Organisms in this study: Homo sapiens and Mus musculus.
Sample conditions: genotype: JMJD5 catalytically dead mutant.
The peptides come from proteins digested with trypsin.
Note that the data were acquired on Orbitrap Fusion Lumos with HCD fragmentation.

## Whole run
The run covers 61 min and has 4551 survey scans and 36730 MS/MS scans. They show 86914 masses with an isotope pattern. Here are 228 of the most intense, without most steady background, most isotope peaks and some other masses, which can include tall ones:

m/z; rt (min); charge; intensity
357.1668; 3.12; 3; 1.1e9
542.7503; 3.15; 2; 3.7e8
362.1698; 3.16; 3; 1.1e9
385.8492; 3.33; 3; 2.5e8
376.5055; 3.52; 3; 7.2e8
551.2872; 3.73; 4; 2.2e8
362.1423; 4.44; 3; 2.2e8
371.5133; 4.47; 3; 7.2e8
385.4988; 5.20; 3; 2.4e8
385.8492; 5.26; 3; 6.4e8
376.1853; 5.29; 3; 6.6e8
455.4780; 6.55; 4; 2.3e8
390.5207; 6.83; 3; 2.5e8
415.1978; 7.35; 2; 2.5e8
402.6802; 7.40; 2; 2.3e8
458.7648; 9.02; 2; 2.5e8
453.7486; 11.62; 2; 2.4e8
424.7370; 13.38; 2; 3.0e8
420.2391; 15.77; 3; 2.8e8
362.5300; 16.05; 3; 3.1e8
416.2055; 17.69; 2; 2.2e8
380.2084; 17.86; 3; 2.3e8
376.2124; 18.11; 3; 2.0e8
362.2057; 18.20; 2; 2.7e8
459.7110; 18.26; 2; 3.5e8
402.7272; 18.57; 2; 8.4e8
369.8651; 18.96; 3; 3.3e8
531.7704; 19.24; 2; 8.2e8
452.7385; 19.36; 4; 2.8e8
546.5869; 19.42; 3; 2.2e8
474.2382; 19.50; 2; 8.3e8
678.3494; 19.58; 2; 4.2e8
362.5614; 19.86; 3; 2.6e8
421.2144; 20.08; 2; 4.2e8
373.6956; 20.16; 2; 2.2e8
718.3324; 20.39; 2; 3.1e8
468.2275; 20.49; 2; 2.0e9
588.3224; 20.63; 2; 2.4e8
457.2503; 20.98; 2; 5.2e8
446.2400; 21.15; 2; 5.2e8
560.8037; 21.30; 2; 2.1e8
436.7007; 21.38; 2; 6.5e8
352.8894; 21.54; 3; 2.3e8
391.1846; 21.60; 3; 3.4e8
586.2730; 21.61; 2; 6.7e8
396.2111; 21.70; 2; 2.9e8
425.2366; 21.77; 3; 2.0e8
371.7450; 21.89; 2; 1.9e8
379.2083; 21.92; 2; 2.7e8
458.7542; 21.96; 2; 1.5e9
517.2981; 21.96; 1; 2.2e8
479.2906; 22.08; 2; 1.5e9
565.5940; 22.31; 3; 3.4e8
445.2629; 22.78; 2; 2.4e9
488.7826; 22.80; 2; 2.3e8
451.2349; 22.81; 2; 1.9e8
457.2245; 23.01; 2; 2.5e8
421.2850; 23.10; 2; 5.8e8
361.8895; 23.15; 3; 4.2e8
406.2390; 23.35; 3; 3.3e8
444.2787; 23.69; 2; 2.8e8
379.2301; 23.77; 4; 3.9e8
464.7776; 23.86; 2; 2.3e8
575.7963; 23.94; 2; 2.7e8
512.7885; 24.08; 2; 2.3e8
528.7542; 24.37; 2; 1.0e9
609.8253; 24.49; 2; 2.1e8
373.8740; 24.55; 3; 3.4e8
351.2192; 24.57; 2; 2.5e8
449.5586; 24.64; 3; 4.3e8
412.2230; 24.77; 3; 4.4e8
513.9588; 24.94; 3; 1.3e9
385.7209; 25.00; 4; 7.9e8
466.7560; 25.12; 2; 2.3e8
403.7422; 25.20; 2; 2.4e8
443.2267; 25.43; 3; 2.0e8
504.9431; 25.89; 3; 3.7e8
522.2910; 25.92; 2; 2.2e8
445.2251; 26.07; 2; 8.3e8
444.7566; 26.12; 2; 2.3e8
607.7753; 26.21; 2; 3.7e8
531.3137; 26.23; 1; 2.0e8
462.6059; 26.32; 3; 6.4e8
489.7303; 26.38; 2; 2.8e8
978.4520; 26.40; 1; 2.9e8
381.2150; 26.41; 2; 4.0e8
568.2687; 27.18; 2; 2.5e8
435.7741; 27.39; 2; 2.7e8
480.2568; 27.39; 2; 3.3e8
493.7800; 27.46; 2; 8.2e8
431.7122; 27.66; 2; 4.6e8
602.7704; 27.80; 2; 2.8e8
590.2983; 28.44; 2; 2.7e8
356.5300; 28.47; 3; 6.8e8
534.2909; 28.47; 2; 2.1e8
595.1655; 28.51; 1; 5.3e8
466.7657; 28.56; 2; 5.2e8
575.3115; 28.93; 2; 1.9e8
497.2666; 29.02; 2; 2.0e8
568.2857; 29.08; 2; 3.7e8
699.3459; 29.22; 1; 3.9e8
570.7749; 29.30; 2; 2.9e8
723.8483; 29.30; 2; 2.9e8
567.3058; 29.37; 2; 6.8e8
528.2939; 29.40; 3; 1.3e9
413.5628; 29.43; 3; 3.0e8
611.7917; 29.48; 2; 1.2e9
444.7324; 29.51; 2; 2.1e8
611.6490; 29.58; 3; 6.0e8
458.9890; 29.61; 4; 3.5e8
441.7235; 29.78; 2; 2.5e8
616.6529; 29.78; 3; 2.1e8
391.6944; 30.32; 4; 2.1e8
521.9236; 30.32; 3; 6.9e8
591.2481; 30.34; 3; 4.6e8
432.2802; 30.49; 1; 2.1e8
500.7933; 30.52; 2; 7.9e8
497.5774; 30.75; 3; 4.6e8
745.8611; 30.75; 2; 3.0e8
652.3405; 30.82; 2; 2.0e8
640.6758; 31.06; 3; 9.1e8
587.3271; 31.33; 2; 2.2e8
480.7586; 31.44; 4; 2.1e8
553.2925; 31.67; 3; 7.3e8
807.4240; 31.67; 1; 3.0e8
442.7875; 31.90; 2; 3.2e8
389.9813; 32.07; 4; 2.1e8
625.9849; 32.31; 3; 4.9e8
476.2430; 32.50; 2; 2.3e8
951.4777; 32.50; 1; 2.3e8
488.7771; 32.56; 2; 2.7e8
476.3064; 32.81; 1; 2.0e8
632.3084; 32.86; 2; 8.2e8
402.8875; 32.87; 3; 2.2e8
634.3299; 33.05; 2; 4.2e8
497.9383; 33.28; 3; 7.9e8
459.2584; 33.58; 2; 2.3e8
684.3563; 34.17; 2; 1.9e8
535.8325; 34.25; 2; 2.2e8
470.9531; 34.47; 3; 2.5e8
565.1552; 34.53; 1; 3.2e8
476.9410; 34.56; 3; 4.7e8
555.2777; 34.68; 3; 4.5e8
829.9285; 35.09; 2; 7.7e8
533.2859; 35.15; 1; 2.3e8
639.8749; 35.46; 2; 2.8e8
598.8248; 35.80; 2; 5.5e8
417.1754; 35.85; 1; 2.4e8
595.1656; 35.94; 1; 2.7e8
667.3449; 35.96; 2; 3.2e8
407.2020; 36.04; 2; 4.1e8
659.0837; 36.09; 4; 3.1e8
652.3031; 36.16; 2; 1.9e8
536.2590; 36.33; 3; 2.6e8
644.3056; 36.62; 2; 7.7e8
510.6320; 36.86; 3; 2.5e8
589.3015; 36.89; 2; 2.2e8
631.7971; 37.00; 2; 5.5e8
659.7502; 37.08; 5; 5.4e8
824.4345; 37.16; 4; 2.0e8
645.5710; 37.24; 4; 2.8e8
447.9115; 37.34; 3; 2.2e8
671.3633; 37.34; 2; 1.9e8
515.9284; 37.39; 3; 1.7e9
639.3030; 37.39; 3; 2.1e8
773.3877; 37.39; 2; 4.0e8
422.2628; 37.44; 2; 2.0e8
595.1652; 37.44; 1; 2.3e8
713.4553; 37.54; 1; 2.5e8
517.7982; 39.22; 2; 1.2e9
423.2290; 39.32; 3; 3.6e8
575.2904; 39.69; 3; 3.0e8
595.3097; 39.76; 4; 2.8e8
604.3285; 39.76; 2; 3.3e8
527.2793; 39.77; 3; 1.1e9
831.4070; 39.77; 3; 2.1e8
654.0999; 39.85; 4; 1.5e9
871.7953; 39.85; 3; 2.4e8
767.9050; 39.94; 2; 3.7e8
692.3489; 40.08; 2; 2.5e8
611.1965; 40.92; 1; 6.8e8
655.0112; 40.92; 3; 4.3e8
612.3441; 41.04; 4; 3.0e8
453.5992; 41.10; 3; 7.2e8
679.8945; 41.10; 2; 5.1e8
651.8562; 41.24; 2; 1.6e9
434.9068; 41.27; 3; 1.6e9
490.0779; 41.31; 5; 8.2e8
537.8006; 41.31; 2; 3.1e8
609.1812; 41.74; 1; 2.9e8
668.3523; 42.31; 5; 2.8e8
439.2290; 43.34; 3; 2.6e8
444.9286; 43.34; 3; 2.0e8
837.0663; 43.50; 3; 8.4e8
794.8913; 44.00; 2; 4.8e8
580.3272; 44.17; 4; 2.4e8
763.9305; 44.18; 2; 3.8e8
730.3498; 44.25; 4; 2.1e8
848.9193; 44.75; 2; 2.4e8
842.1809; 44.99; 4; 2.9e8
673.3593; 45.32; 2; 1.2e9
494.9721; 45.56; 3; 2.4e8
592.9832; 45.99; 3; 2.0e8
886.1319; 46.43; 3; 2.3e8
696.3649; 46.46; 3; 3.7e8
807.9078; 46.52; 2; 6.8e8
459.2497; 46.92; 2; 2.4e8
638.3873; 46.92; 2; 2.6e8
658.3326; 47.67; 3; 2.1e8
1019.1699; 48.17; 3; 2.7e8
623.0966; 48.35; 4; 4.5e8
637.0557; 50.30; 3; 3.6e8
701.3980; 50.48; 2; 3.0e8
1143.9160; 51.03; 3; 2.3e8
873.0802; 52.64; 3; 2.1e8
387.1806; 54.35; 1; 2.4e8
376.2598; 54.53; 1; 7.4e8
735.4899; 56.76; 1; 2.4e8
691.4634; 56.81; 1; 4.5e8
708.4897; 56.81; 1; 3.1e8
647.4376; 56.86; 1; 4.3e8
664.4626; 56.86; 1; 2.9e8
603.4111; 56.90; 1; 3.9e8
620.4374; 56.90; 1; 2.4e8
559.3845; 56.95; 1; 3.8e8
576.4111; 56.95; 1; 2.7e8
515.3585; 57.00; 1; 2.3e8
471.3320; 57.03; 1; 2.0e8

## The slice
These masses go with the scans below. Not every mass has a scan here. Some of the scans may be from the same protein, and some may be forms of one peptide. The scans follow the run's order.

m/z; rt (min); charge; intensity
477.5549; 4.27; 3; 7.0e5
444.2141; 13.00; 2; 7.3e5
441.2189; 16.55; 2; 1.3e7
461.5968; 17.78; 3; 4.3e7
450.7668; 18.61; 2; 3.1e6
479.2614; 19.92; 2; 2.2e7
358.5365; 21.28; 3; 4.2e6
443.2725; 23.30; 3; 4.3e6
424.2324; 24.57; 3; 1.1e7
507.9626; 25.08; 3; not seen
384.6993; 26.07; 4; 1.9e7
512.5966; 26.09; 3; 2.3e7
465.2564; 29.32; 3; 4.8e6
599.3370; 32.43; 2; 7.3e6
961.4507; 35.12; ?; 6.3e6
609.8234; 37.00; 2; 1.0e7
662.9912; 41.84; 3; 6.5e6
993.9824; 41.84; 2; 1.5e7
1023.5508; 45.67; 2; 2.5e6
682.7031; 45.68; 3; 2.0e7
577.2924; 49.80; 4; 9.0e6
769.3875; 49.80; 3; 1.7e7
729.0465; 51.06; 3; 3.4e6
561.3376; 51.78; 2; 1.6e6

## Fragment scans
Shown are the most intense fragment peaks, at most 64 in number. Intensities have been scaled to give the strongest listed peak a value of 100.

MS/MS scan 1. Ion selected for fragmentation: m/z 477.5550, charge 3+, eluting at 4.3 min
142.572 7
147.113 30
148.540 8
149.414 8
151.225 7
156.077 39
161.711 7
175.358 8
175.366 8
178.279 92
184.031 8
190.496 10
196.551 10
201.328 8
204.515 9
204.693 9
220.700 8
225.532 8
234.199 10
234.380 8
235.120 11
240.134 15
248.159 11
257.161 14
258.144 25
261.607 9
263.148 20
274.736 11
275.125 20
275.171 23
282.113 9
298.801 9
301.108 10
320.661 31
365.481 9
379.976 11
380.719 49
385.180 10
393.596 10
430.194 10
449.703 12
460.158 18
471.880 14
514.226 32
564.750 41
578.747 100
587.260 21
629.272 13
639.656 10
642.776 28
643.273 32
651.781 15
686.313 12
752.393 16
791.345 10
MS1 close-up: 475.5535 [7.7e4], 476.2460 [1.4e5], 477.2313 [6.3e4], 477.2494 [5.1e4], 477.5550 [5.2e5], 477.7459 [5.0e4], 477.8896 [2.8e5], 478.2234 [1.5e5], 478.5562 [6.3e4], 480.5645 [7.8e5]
Peak annotations: y(1) +K at 147.113; y(2) +Q at 275.171; y(6) at 791.345; b(4)^2 at 263.148; b(5)^2 +D at 320.661; b(6)^2 +E at 385.180; b(7)^2 +E at 449.703; b(8)^2 +E at 514.226; b(9)^2 +E at 578.747; b(10)^2 +Q at 642.776; y(2)-H2O at 257.161; y(2)-NH3 at 258.144; precursor-NH3^3 at 471.880; b(10)^2+i at 643.273
First choice: RPRDDEEEEQK
Est. probability: 0.99

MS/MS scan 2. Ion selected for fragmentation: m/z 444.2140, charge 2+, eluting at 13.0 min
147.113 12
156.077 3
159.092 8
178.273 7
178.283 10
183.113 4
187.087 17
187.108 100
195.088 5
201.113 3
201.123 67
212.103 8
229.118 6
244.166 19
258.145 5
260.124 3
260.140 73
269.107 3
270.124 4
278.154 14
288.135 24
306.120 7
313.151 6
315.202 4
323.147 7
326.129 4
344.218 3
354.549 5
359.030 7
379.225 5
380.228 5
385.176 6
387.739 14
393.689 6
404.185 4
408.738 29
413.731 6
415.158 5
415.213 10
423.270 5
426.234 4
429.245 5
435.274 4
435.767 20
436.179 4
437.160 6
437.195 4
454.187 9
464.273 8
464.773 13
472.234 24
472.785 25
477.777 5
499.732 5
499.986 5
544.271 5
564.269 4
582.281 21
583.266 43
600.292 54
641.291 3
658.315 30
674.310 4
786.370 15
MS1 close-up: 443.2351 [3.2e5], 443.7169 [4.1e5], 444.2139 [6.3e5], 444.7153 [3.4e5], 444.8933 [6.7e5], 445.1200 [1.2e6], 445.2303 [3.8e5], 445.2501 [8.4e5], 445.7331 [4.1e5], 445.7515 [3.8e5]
Peak annotations: y(1) +K at 147.113; y(2) +M at 278.154; y(3) +H at 415.213; y(4) +G at 472.234; y(5) +Q at 600.292; y(6) +W at 786.370; y(6)^2 at 393.689; b(2) +TW at 288.135; y(5)-NH3 at 583.266; y(6)-NH3^2 at 385.176; b(2)-H2O at 270.124; a(2) at 260.140; int QGH at 323.147; int GHM at 326.129; int QGHM at 454.187; immonium W at 159.092
First choice: TWQGHMK
Est. probability: 0.99

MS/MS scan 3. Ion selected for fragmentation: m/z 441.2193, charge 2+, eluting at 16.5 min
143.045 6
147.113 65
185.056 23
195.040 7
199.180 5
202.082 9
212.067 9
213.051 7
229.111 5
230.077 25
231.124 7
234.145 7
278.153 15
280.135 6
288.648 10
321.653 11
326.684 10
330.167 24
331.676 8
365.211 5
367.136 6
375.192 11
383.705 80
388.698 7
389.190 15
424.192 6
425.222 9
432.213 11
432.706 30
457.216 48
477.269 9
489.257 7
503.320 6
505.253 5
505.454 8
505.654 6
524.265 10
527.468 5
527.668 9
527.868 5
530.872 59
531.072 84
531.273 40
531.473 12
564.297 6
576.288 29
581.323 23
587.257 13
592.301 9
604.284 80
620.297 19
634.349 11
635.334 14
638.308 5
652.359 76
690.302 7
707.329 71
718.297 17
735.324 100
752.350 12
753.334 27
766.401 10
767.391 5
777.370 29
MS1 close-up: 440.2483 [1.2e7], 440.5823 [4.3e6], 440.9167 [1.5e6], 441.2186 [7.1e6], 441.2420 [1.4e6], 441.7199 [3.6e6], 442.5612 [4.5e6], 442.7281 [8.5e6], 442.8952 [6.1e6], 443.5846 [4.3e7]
Peak annotations: y(1) +K at 147.113; y(2) +M at 278.153; y(3) +F at 425.222; y(4) +R at 581.323; y(5) +A at 652.359; y(5)^2 at 326.684; y(6) +N at 766.401; y(6)^2 at 383.705; b(2) +DN at 230.077; b(4) +AR at 457.216; b(4)^2 at 229.111; b(5) +F at 604.284; b(6) +M at 735.324; y(4)-NH3 at 564.297; y(5)-NH3 at 635.334; y(6)-NH3^2 at 375.192; b(2)-H2O at 212.067; b(2)-NH3 at 213.051; b(5)-NH3 at 587.257; b(6)-NH3 at 718.297; a(2) at 202.082; a(5) at 576.288; a(6) at 707.329; precursor-H2O^2 at 432.213; precursor-NH3^2 at 432.706; int NARF at 489.257
First choice: DNARFMK
Est. probability: 0.99

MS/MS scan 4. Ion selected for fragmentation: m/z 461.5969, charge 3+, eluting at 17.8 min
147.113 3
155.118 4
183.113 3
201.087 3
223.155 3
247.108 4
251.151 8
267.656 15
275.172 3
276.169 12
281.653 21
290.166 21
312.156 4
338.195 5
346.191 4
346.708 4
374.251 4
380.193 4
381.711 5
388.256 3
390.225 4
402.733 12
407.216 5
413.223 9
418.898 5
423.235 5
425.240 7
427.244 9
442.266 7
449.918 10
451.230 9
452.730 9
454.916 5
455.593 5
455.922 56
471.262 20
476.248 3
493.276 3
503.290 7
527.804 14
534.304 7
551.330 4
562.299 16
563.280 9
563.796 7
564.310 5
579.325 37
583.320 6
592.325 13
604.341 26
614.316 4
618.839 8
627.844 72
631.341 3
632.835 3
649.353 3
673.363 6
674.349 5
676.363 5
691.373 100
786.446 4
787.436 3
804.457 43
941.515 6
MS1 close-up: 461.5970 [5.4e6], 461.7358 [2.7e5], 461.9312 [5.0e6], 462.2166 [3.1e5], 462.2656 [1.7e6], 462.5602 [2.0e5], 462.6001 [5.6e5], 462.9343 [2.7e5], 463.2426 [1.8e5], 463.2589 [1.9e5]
Peak annotations: y(1) +K at 147.113; y(3) +RA at 374.251; y(4) +E at 503.290; y(5) +T at 604.341; y(6) +S at 691.373; y(6)^2 at 346.191; y(7) +L at 804.457; y(7)^2 at 402.733; y(8) +H at 941.515; y(8)^2 at 471.262; y(9)^2 +L at 527.804; y(10)^2 +E at 592.325; y(11)^2 +A at 627.844; y(11)^3 at 418.898; b(4) at 442.266; b(5) +H at 579.325; b(5)^2 at 290.166; b(6)^2 +L at 346.708; b(7)^2 +S at 390.225; b(10)^2 +TER at 583.320; b(11)^2 +A at 618.839; y(6)-H2O at 673.363; y(6)-NH3 at 674.349; y(7)-H2O at 786.446; y(7)-NH3 at 787.436; b(2)-NH3 at 183.113; b(3)-NH3 at 312.156; b(4)-NH3 at 425.240; b(5)-NH3 at 562.299; b(5)-NH3^2 at 281.653; b(6)-NH3^2 at 338.195; b(7)-NH3^2 at 381.711; a(5) at 551.330; precursor-H2O^3 at 455.593; precursor-NH3^3 at 455.922; int AE at 201.087; int LH-CO at 223.155; int LH at 251.151; int ELH at 380.193; int AELH at 451.230; int ELHL at 493.276
First choice: KAELHLSTERAK
Est. probability: 0.99

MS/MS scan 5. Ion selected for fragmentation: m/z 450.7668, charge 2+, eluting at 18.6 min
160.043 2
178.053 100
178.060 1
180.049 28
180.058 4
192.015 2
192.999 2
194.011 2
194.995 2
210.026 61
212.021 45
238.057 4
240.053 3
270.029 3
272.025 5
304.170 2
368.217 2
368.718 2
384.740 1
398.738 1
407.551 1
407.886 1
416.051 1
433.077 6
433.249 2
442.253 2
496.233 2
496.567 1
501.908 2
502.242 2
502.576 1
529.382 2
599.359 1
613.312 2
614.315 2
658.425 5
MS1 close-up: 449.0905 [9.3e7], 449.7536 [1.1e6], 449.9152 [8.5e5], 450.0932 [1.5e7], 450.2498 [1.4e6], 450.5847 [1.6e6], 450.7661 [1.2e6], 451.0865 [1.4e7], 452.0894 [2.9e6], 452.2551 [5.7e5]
Peak annotations: y(4) at 529.382; y(5) +E at 658.425; y(6)-H2O^2 at 384.740; precursor-NH3^2 at 442.253
First choice: NQELRIK
Est. probability: 0.90

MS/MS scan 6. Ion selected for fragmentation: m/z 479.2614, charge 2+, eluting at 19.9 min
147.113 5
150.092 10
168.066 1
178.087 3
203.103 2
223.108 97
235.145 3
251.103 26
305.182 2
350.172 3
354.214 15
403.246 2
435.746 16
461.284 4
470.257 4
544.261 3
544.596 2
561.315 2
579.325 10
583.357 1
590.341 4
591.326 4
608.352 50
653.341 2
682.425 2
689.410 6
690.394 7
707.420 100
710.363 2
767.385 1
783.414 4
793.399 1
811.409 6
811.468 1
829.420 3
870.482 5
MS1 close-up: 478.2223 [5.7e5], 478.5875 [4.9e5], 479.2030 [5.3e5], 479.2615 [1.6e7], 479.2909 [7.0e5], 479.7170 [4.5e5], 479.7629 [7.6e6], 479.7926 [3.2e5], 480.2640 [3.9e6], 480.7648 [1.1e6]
Peak annotations: y(1) +K at 147.113; y(3) +GT at 305.182; y(4) +R at 461.284; y(5) +F at 608.352; y(6) +V at 707.420; y(6)^2 at 354.214; y(7) +Y at 870.482; y(7)^2 at 435.746; b(2) +SY at 251.103; b(3) +V at 350.172; b(5) +FR at 653.341; b(6) +G at 710.363; b(7) +T at 811.409; y(5)-H2O at 590.341; y(5)-NH3 at 591.326; y(6)-H2O at 689.410; y(6)-NH3 at 690.394; b(7)-H2O at 793.399; a(2) at 223.108; a(7) at 783.414; precursor-H2O^2 at 470.257; int VFR at 403.246
First choice: SYVFRGTK
Est. probability: 0.99

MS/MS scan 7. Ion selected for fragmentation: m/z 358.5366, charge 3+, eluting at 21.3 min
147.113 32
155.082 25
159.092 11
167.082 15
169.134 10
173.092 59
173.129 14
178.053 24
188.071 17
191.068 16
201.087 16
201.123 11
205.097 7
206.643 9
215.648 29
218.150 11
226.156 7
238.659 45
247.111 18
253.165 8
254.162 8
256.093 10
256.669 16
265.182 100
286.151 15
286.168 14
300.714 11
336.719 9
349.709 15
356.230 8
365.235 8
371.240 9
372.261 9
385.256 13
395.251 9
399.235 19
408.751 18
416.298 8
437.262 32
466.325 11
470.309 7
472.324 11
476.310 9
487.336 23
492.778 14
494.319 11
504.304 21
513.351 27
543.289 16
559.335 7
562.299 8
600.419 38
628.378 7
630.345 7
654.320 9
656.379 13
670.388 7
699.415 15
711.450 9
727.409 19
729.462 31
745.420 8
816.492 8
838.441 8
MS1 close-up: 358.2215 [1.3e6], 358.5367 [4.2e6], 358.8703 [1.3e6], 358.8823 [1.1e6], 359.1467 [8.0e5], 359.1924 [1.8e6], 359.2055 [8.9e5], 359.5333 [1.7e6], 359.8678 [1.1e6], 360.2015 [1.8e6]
Peak annotations: y(1) +K at 147.113; y(2) +A at 218.150; y(4) +RL at 487.336; y(5) +I at 600.419; y(5)^2 at 300.714; y(6) +E at 729.462; y(6)^2 at 365.235; y(7) +S at 816.492; y(7)^2 at 408.751; y(8)^2 +G at 437.262; b(2) +AE at 201.087; y(2)-NH3 at 201.123; y(4)-NH3 at 470.309; y(6)-H2O at 711.450; y(6)-H2O^2 at 356.230; y(9)-H2O^2 at 492.778; b(8)-H2O at 838.441; a(2) at 173.092
First choice: AEGSEIRLAK
Est. probability: 0.99
Likely interfering peptide: ERLYPLRK, 3+, precursor 358.89. Ions: b(2) at 286.151; b(3) at 399.235; y(3) at 416.298; y(4) at 513.351; b(4) at 562.299

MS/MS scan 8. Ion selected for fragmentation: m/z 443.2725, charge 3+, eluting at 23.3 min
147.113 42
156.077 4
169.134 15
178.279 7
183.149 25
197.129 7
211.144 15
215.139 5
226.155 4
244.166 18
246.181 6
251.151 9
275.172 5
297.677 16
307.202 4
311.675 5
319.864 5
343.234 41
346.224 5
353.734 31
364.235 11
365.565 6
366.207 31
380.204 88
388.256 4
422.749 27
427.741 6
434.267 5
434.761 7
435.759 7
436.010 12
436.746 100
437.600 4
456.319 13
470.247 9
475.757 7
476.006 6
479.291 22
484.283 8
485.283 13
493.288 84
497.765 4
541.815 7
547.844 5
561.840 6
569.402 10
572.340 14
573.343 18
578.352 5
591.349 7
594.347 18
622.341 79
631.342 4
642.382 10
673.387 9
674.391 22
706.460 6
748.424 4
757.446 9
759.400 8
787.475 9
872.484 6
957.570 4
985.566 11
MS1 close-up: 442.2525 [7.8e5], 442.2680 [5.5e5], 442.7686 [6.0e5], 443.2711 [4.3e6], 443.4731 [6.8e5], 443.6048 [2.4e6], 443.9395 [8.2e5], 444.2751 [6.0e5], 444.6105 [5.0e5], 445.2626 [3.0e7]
Peak annotations: none
First choice: no reliable match

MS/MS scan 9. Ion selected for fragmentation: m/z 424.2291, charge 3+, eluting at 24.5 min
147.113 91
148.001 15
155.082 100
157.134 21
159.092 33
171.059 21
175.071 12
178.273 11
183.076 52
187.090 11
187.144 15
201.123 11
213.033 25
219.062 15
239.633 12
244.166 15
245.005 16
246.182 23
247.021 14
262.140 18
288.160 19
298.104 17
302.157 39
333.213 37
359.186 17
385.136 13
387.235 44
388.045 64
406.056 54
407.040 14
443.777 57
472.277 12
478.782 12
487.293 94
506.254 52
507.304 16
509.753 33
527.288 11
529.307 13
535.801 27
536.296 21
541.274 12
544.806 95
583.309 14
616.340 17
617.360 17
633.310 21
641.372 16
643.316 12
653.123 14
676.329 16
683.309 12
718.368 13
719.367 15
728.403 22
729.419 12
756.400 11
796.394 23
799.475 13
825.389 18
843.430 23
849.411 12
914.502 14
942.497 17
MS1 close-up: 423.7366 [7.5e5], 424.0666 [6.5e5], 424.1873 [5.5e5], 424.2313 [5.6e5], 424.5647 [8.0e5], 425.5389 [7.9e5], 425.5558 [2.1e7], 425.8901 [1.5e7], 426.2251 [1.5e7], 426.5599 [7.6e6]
Peak annotations: none
First choice: unassigned

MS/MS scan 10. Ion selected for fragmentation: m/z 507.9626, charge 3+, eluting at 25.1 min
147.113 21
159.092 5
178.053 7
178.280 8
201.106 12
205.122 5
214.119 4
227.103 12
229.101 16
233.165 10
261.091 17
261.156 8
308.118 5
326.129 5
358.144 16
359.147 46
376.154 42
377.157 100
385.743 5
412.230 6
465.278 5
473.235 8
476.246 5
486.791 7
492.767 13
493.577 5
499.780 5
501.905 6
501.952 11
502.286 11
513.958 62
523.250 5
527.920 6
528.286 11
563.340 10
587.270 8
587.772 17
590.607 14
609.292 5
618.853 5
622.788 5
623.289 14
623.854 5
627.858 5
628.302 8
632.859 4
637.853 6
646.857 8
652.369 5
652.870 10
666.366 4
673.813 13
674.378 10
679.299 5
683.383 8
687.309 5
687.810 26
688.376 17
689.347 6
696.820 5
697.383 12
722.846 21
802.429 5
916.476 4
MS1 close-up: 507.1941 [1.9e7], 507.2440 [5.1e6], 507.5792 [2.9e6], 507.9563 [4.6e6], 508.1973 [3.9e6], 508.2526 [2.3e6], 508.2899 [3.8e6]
Peak annotations: none
First choice: none found

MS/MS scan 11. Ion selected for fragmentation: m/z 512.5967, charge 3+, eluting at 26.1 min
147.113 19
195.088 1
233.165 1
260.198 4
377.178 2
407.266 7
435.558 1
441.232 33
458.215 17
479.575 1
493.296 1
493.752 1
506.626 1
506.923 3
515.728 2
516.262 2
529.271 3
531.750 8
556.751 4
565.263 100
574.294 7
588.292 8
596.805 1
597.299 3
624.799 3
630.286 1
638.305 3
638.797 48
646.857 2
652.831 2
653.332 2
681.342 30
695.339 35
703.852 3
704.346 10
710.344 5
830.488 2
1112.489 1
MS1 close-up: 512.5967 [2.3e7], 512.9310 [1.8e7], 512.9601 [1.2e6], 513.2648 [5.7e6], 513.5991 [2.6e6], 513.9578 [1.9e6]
Peak annotations: y(1) +K at 147.113; y(2) +L at 260.198; y(3) +F at 407.266; y(5) +MD at 653.332; y(10)^3 at 441.232; y(11)^3 +D at 479.575; b(9)^2 at 565.263; b(10)^2 +F at 638.797; b(11)^2 +L at 695.339; y(10)-NH3^2 at 652.831; y(11)-NH3^2 at 710.344; b(9)-NH3 at 1112.489; b(9)-NH3^2 at 556.751; b(10)-NH3^2 at 630.286; precursor-NH3^3 at 506.923
First choice: VDNRRQNMDFLK
Est. probability: 0.90

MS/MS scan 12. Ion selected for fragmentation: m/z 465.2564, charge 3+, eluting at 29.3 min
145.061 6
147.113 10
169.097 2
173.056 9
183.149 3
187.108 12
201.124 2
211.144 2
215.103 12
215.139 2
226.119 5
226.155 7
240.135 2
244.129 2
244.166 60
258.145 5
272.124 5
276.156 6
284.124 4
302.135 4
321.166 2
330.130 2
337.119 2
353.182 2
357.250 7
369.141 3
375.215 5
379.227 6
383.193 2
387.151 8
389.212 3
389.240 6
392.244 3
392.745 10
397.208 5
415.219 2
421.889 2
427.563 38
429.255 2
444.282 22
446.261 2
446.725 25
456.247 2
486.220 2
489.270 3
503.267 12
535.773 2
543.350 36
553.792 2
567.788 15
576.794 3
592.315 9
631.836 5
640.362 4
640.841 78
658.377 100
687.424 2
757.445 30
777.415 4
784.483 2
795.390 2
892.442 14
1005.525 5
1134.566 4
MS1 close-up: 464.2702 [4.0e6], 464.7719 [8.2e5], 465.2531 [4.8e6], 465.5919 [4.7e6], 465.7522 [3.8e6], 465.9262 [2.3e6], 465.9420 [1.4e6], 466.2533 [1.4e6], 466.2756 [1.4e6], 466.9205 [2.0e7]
Peak annotations: y(1) +K at 147.113; y(2) +E at 276.156; y(3) +I at 389.240; y(5)^2 +HD at 321.166; y(8)^2 +RSW at 535.773; y(9)^2 +I at 592.315; y(10)^2 +P at 640.841; y(10)^3 at 427.563; b(2) +IP at 211.144; b(8) at 1005.525; b(8)^2 at 503.267; y(2)-H2O at 258.145; y(10)-H2O^2 at 631.836; a(2) at 183.149; int PIRSWH at 777.415
First choice: IPIRSWHDIEK
Est. probability: 0.99

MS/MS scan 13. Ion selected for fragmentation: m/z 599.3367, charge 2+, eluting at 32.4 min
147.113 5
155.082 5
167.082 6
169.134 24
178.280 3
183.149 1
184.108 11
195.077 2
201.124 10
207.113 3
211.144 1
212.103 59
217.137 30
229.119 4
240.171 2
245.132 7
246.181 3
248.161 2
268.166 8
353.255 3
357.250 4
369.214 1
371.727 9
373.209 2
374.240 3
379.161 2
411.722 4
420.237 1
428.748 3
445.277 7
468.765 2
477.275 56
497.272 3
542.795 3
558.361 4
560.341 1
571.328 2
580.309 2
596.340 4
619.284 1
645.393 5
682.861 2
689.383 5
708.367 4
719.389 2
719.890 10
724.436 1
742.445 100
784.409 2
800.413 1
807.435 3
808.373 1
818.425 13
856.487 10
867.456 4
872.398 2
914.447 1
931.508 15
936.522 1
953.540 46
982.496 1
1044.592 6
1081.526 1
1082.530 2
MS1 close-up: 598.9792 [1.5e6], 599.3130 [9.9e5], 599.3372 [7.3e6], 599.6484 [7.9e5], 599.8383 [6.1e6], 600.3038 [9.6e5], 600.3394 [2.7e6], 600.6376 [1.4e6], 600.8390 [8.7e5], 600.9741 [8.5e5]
Peak annotations: y(1) +K at 147.113; y(2) +V at 246.181; y(3) +Q at 374.240; y(4) +A at 445.277; y(5) +L at 558.361; y(6) +S at 645.393; y(7) +P at 742.445; y(7)^2 at 371.727; y(8) +N at 856.487; y(8)^2 at 428.748; y(9) +P at 953.540; y(9)^2 at 477.275; y(10)^2 +M at 542.795; b(2) +LM at 245.132; y(7)-H2O at 724.436; y(8)-NH3^2 at 420.237; y(9)-NH3 at 936.522; y(9)-NH3^2 at 468.765; a(2) at 217.137; int PN-CO at 184.108; int SL at 201.124; int PN at 212.103; int PSLA at 369.214; int PSLAQ at 497.272; int PNPSLA at 580.309; int PSLAQV at 596.340
First choice: LMPNPSLAQVK
Est. probability: 0.99

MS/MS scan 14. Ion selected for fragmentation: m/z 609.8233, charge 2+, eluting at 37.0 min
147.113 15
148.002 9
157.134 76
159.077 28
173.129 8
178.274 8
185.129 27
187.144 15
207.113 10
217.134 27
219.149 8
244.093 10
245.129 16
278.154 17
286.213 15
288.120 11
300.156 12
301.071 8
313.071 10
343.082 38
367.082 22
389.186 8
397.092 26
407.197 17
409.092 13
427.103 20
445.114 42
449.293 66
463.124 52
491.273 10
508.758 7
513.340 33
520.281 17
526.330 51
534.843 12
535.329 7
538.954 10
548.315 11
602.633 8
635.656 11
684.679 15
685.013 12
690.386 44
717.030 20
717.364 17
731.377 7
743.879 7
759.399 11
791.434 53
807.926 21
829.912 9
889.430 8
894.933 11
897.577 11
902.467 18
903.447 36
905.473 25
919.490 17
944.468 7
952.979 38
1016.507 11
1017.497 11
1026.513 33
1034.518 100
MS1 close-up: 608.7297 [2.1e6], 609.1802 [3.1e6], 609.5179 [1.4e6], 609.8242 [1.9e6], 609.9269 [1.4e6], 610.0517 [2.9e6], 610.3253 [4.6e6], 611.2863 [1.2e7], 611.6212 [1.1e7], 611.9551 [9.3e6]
Peak annotations: y(1) +K at 147.113; y(2) +M at 278.154; y(3) +E at 407.197; y(4) +L at 520.281; y(6) +GL at 690.386; y(7) +T at 791.434; y(8) +Q at 919.490; y(9) +D at 1034.518; b(2) +AL at 185.129; b(3) +D at 300.156; y(3)-H2O at 389.186; y(8)-NH3 at 902.467; y(9)-H2O at 1016.507; y(9)-NH3 at 1017.497; y(9)-H2O^2 at 508.758; a(2) at 157.134
First choice: ALDQTGLLEMK
Est. probability: 0.99

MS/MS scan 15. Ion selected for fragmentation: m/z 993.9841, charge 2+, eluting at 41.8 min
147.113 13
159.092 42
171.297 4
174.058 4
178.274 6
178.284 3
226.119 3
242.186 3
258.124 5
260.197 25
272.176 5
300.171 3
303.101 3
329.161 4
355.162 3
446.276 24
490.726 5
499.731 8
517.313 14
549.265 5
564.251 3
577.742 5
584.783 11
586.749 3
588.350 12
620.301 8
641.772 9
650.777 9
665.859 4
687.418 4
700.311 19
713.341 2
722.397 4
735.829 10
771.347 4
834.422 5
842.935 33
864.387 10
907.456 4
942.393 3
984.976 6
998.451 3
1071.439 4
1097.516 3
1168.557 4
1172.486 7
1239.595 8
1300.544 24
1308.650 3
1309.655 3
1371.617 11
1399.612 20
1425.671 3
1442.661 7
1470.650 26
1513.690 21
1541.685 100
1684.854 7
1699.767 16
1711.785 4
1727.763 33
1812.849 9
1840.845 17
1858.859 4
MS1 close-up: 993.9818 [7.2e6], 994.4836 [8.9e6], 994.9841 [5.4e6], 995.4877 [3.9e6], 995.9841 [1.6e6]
Peak annotations: y(1) +K at 147.113; y(2) +L at 260.197; y(3) +W at 446.276; y(4) +A at 517.313; y(5) +A at 588.350; y(6) +V at 687.418; y(11)^2 at 665.859; y(14) +PQE at 1684.854; y(14)^2 at 842.935; y(15)^2 +E at 907.456; b(1) +(+42.01)-M at 174.058; b(2) +E at 303.101; b(7) at 942.393; b(8) +E at 1071.439; b(9) +T at 1172.486; b(9)^2 at 586.749; b(10) +Q at 1300.544; b(10)^2 at 650.777; b(11) +V at 1399.612; b(11)^2 at 700.311; b(12) +A at 1470.650; b(12)^2 at 735.829; b(13) +A at 1541.685; b(13)^2 at 771.347; b(14) +W at 1727.763; b(14)^2 at 864.387; b(15) +L at 1840.845; y(2)-H2O at 242.186; y(14)-NH3^2 at 834.422; b(9)-H2O^2 at 577.742; b(10)-H2O^2 at 641.772; a(11) at 1371.617; a(12) at 1442.661; a(13) at 1513.690; a(14) at 1699.767; a(15) at 1812.849; precursor-H2O^2 at 984.976; int PQ at 226.119; int AW at 258.124; int WL-CO at 272.176; int WL at 300.171; int AAW at 329.161; int EPQ at 355.162; immonium W at 159.092
First choice: (+42.01)-MEPQEERETQVAAWLK
Est. probability: 0.99

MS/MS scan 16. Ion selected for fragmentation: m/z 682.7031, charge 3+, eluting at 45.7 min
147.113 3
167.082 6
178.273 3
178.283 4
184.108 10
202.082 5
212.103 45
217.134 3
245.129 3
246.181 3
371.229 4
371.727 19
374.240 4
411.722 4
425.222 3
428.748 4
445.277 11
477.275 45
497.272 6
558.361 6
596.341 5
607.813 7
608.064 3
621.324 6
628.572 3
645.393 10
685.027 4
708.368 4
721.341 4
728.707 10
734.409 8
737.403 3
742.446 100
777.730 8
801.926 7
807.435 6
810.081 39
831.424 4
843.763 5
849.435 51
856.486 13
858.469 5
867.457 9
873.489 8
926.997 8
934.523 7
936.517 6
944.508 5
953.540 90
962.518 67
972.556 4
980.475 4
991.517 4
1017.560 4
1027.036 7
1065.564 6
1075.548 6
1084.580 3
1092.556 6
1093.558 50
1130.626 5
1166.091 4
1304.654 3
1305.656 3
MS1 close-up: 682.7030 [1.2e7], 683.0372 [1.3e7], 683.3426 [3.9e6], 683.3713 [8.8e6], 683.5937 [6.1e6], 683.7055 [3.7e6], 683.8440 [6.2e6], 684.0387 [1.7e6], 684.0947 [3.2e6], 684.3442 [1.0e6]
Against scan 13, this peptide measures about 848.43 Da heavier. Shared peaks include scan 13's y(5), y(6), y(7), y(7)^2, y(8), y(8)^2, y(9) and y(9)^2. Moved by the same mass: that scan's b(2) to 1093.558 (b(9) here).
Peak annotations: y(1) +K at 147.113; y(2) +V at 246.181; y(3) +Q at 374.240; y(4) +A at 445.277; y(5) +L at 558.361; y(6) +S at 645.393; y(7) +P at 742.446; y(7)^2 at 371.727; y(8) +N at 856.486; y(8)^2 at 428.748; y(9) +P at 953.540; y(9)^2 at 477.275; y(10) +M at 1084.580; b(3) +KLE at 371.229; b(5) +SY at 621.324; b(6) +L at 734.409; b(7) +D at 849.435; b(7)^2 at 425.222; b(8) +L at 962.518; b(9) +M at 1093.558; b(11) +PN at 1304.654; y(9)-NH3 at 936.517; b(7)-H2O at 831.424; b(8)-H2O at 944.508; b(9)-H2O at 1075.548; a(8) at 934.523; a(9) at 1065.564; int PN-CO at 184.108; int PN at 212.103; int PSLAQ at 497.272; int PSLAQV at 596.341; b(11)+i at 1305.656
First choice: KLESYLDLMPNPSLAQVK
Est. probability: 0.99

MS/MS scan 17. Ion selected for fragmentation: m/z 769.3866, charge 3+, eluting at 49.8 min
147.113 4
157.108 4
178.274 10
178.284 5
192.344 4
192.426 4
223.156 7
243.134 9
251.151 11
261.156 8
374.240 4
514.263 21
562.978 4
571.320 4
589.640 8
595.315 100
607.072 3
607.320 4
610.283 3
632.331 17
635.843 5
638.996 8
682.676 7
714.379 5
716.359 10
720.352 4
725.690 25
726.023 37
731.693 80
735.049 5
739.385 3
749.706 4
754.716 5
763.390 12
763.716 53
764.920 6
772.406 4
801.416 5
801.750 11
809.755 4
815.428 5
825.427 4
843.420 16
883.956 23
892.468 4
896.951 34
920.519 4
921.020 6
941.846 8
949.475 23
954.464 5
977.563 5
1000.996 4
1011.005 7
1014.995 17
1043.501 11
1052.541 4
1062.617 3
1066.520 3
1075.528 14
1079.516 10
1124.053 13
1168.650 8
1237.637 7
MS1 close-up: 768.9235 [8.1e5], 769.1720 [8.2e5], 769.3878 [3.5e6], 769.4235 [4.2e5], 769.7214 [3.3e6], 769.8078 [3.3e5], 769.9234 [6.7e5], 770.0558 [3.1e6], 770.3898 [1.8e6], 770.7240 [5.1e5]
Peak annotations: y(10)^2 at 632.331; y(15)^2 at 896.951; y(16)^2 +D at 954.464; y(17)^2 +L at 1011.005; y(18)^2 +E at 1075.528; b(4) at 514.263; b(6) +SI at 714.379; b(7) +E at 843.420; b(9) +AE at 1043.501; b(15)^2 at 892.468; y(2)-H2O at 243.134; y(18)-H2O^2 at 1066.520; b(15)-NH3^2 at 883.956; b(16)-NH3^2 at 949.475; b(17)-NH3^2 at 1014.995; b(18)-NH3^2 at 1079.516; a(7) at 815.428; precursor-H2O^3 at 763.390; precursor-NH3^3 at 763.716
First choice: RELDSIEAELTRRVDMMEL
Est. probability: 0.90

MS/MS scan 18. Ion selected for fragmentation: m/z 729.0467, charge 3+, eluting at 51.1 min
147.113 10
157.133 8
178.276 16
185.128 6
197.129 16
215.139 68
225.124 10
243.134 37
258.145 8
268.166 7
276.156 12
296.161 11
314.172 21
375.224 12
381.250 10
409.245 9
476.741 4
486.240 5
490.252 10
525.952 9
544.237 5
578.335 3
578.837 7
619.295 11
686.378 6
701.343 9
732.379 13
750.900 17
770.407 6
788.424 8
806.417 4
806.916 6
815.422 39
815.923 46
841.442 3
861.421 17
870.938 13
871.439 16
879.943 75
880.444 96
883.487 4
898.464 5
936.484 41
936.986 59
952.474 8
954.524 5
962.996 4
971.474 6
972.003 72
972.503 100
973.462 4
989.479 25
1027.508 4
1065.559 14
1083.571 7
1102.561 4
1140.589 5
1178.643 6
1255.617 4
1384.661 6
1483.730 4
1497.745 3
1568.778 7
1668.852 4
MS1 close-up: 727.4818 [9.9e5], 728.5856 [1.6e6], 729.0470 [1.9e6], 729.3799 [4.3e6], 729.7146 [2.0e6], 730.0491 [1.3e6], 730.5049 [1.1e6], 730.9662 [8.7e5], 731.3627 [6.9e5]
Peak annotations: y(1) +K at 147.113; y(2) +E at 276.156; y(3) +V at 375.224; y(4) +D at 490.252; y(5) +E at 619.295; y(6) +L at 732.379; y(7) +E at 861.421; y(8) +Q at 989.479; y(9) +I at 1102.561; y(11)^2 +RL at 686.378; y(12)^2 +E at 750.900; y(13)^2 +E at 815.422; y(14)^2 +E at 879.943; y(15)^2 +L at 936.484; y(16)^2 +A at 972.003; b(2) +EL at 243.134; b(3) +A at 314.172; b(9) at 1083.571; y(2)-H2O at 258.145; y(8)-H2O at 971.474; y(8)-H2O^2 at 486.240; y(13)-H2O^2 at 806.417; y(13)-NH3^2 at 806.916; y(14)-H2O^2 at 870.938; y(16)-H2O^2 at 962.996; b(2)-H2O at 225.124; b(3)-H2O at 296.161; b(4)-H2O at 409.245; b(8)-H2O at 952.474; b(8)-H2O^2 at 476.741; b(9)-H2O at 1065.559; b(10)-H2O at 1178.643; a(2) at 215.139; int LA-CO at 157.133; int LA at 185.128; int EEER at 544.237; y(13)^2+i at 815.923; y(14)-H2O^2+i at 871.439; y(14)^2+i at 880.444; y(15)^2+i at 936.986; y(16)^2+i at 972.503
First choice: ELALEEERLIQELEDVEK
Est. probability: 0.99

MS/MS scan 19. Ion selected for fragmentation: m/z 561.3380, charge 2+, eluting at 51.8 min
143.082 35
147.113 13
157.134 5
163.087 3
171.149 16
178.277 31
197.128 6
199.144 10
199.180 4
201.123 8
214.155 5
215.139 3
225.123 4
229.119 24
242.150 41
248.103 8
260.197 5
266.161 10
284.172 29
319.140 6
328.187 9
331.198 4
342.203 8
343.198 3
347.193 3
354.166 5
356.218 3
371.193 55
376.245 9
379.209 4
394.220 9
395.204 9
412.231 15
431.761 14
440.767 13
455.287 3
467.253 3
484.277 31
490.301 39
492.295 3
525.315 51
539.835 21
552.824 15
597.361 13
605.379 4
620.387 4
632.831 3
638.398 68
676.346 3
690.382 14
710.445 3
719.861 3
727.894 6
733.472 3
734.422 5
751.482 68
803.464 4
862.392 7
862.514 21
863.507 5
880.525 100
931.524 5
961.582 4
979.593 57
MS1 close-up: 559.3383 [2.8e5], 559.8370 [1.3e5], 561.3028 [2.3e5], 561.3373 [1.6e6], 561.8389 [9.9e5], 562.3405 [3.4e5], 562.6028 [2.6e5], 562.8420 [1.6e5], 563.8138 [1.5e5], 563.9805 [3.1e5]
Peak annotations: none
First choice: not identified

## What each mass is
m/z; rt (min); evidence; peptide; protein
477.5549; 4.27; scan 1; RPRDDEEEEQK; CTNNBL1
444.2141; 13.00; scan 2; TWQGHMK; YLPM1
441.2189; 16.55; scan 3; DNARFMK; SEC23B
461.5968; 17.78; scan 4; KAELHLSTERAK; HAUS1
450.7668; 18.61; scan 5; NQELRIK; CTNNBL1
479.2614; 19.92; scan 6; SYVFRGTK; SEC23B (or a close relative)
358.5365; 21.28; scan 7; AEGSEIRLAK; P4HB
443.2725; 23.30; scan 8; unlabelled; -
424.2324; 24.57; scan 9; unlabelled; -
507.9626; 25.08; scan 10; unlabelled; -
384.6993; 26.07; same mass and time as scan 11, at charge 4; VDNRRQNMDFLK; HAUS1
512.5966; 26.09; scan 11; VDNRRQNMDFLK; HAUS1
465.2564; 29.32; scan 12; IPIRSWHDIEK; SEC23B
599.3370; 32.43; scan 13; LMPNPSLAQVK; HAUS1
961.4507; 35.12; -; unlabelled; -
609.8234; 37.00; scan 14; ALDQTGLLEMK; SEC23B (or a close relative)
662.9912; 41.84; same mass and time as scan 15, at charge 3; (+42.01)-MEPQEERETQVAAWLK; HAUS1
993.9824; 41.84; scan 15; (+42.01)-MEPQEERETQVAAWLK; HAUS1
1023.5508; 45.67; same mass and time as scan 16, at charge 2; KLESYLDLMPNPSLAQVK; HAUS1
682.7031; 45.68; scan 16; KLESYLDLMPNPSLAQVK; HAUS1
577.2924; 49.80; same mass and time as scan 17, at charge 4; RELDSIEAELTRRVDMMEL; HAUS1
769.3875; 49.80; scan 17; RELDSIEAELTRRVDMMEL; HAUS1
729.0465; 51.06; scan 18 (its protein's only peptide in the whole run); ELALEEERLIQELEDVEK; BECN1 (rests on one peptide)
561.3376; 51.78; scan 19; unlabelled; -

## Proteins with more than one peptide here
- Scans 1 and 5: 2 peptides of Beta-catenin-like protein 1 (CTNNBL1, Q8WYA6). These scans cover residues 17-27 and 96-102 of its 563 residues.
- Scans 3, 6, 12 and 14: 4 peptides of Protein transport protein Sec23B (SEC23B, Q15437). These scans cover residues 186-193, 310-327 and 353-363 of its 767 residues. 2 of the peptides could also come from a close relative.
- Scans 4, 11, 13, 15, 16 and 17: 6 peptides of HAUS augmin-like complex subunit 1 (HAUS1, Q96CS2). These scans cover residues 1-16, 163-186, 237-254 and 260-278 of its 278 residues.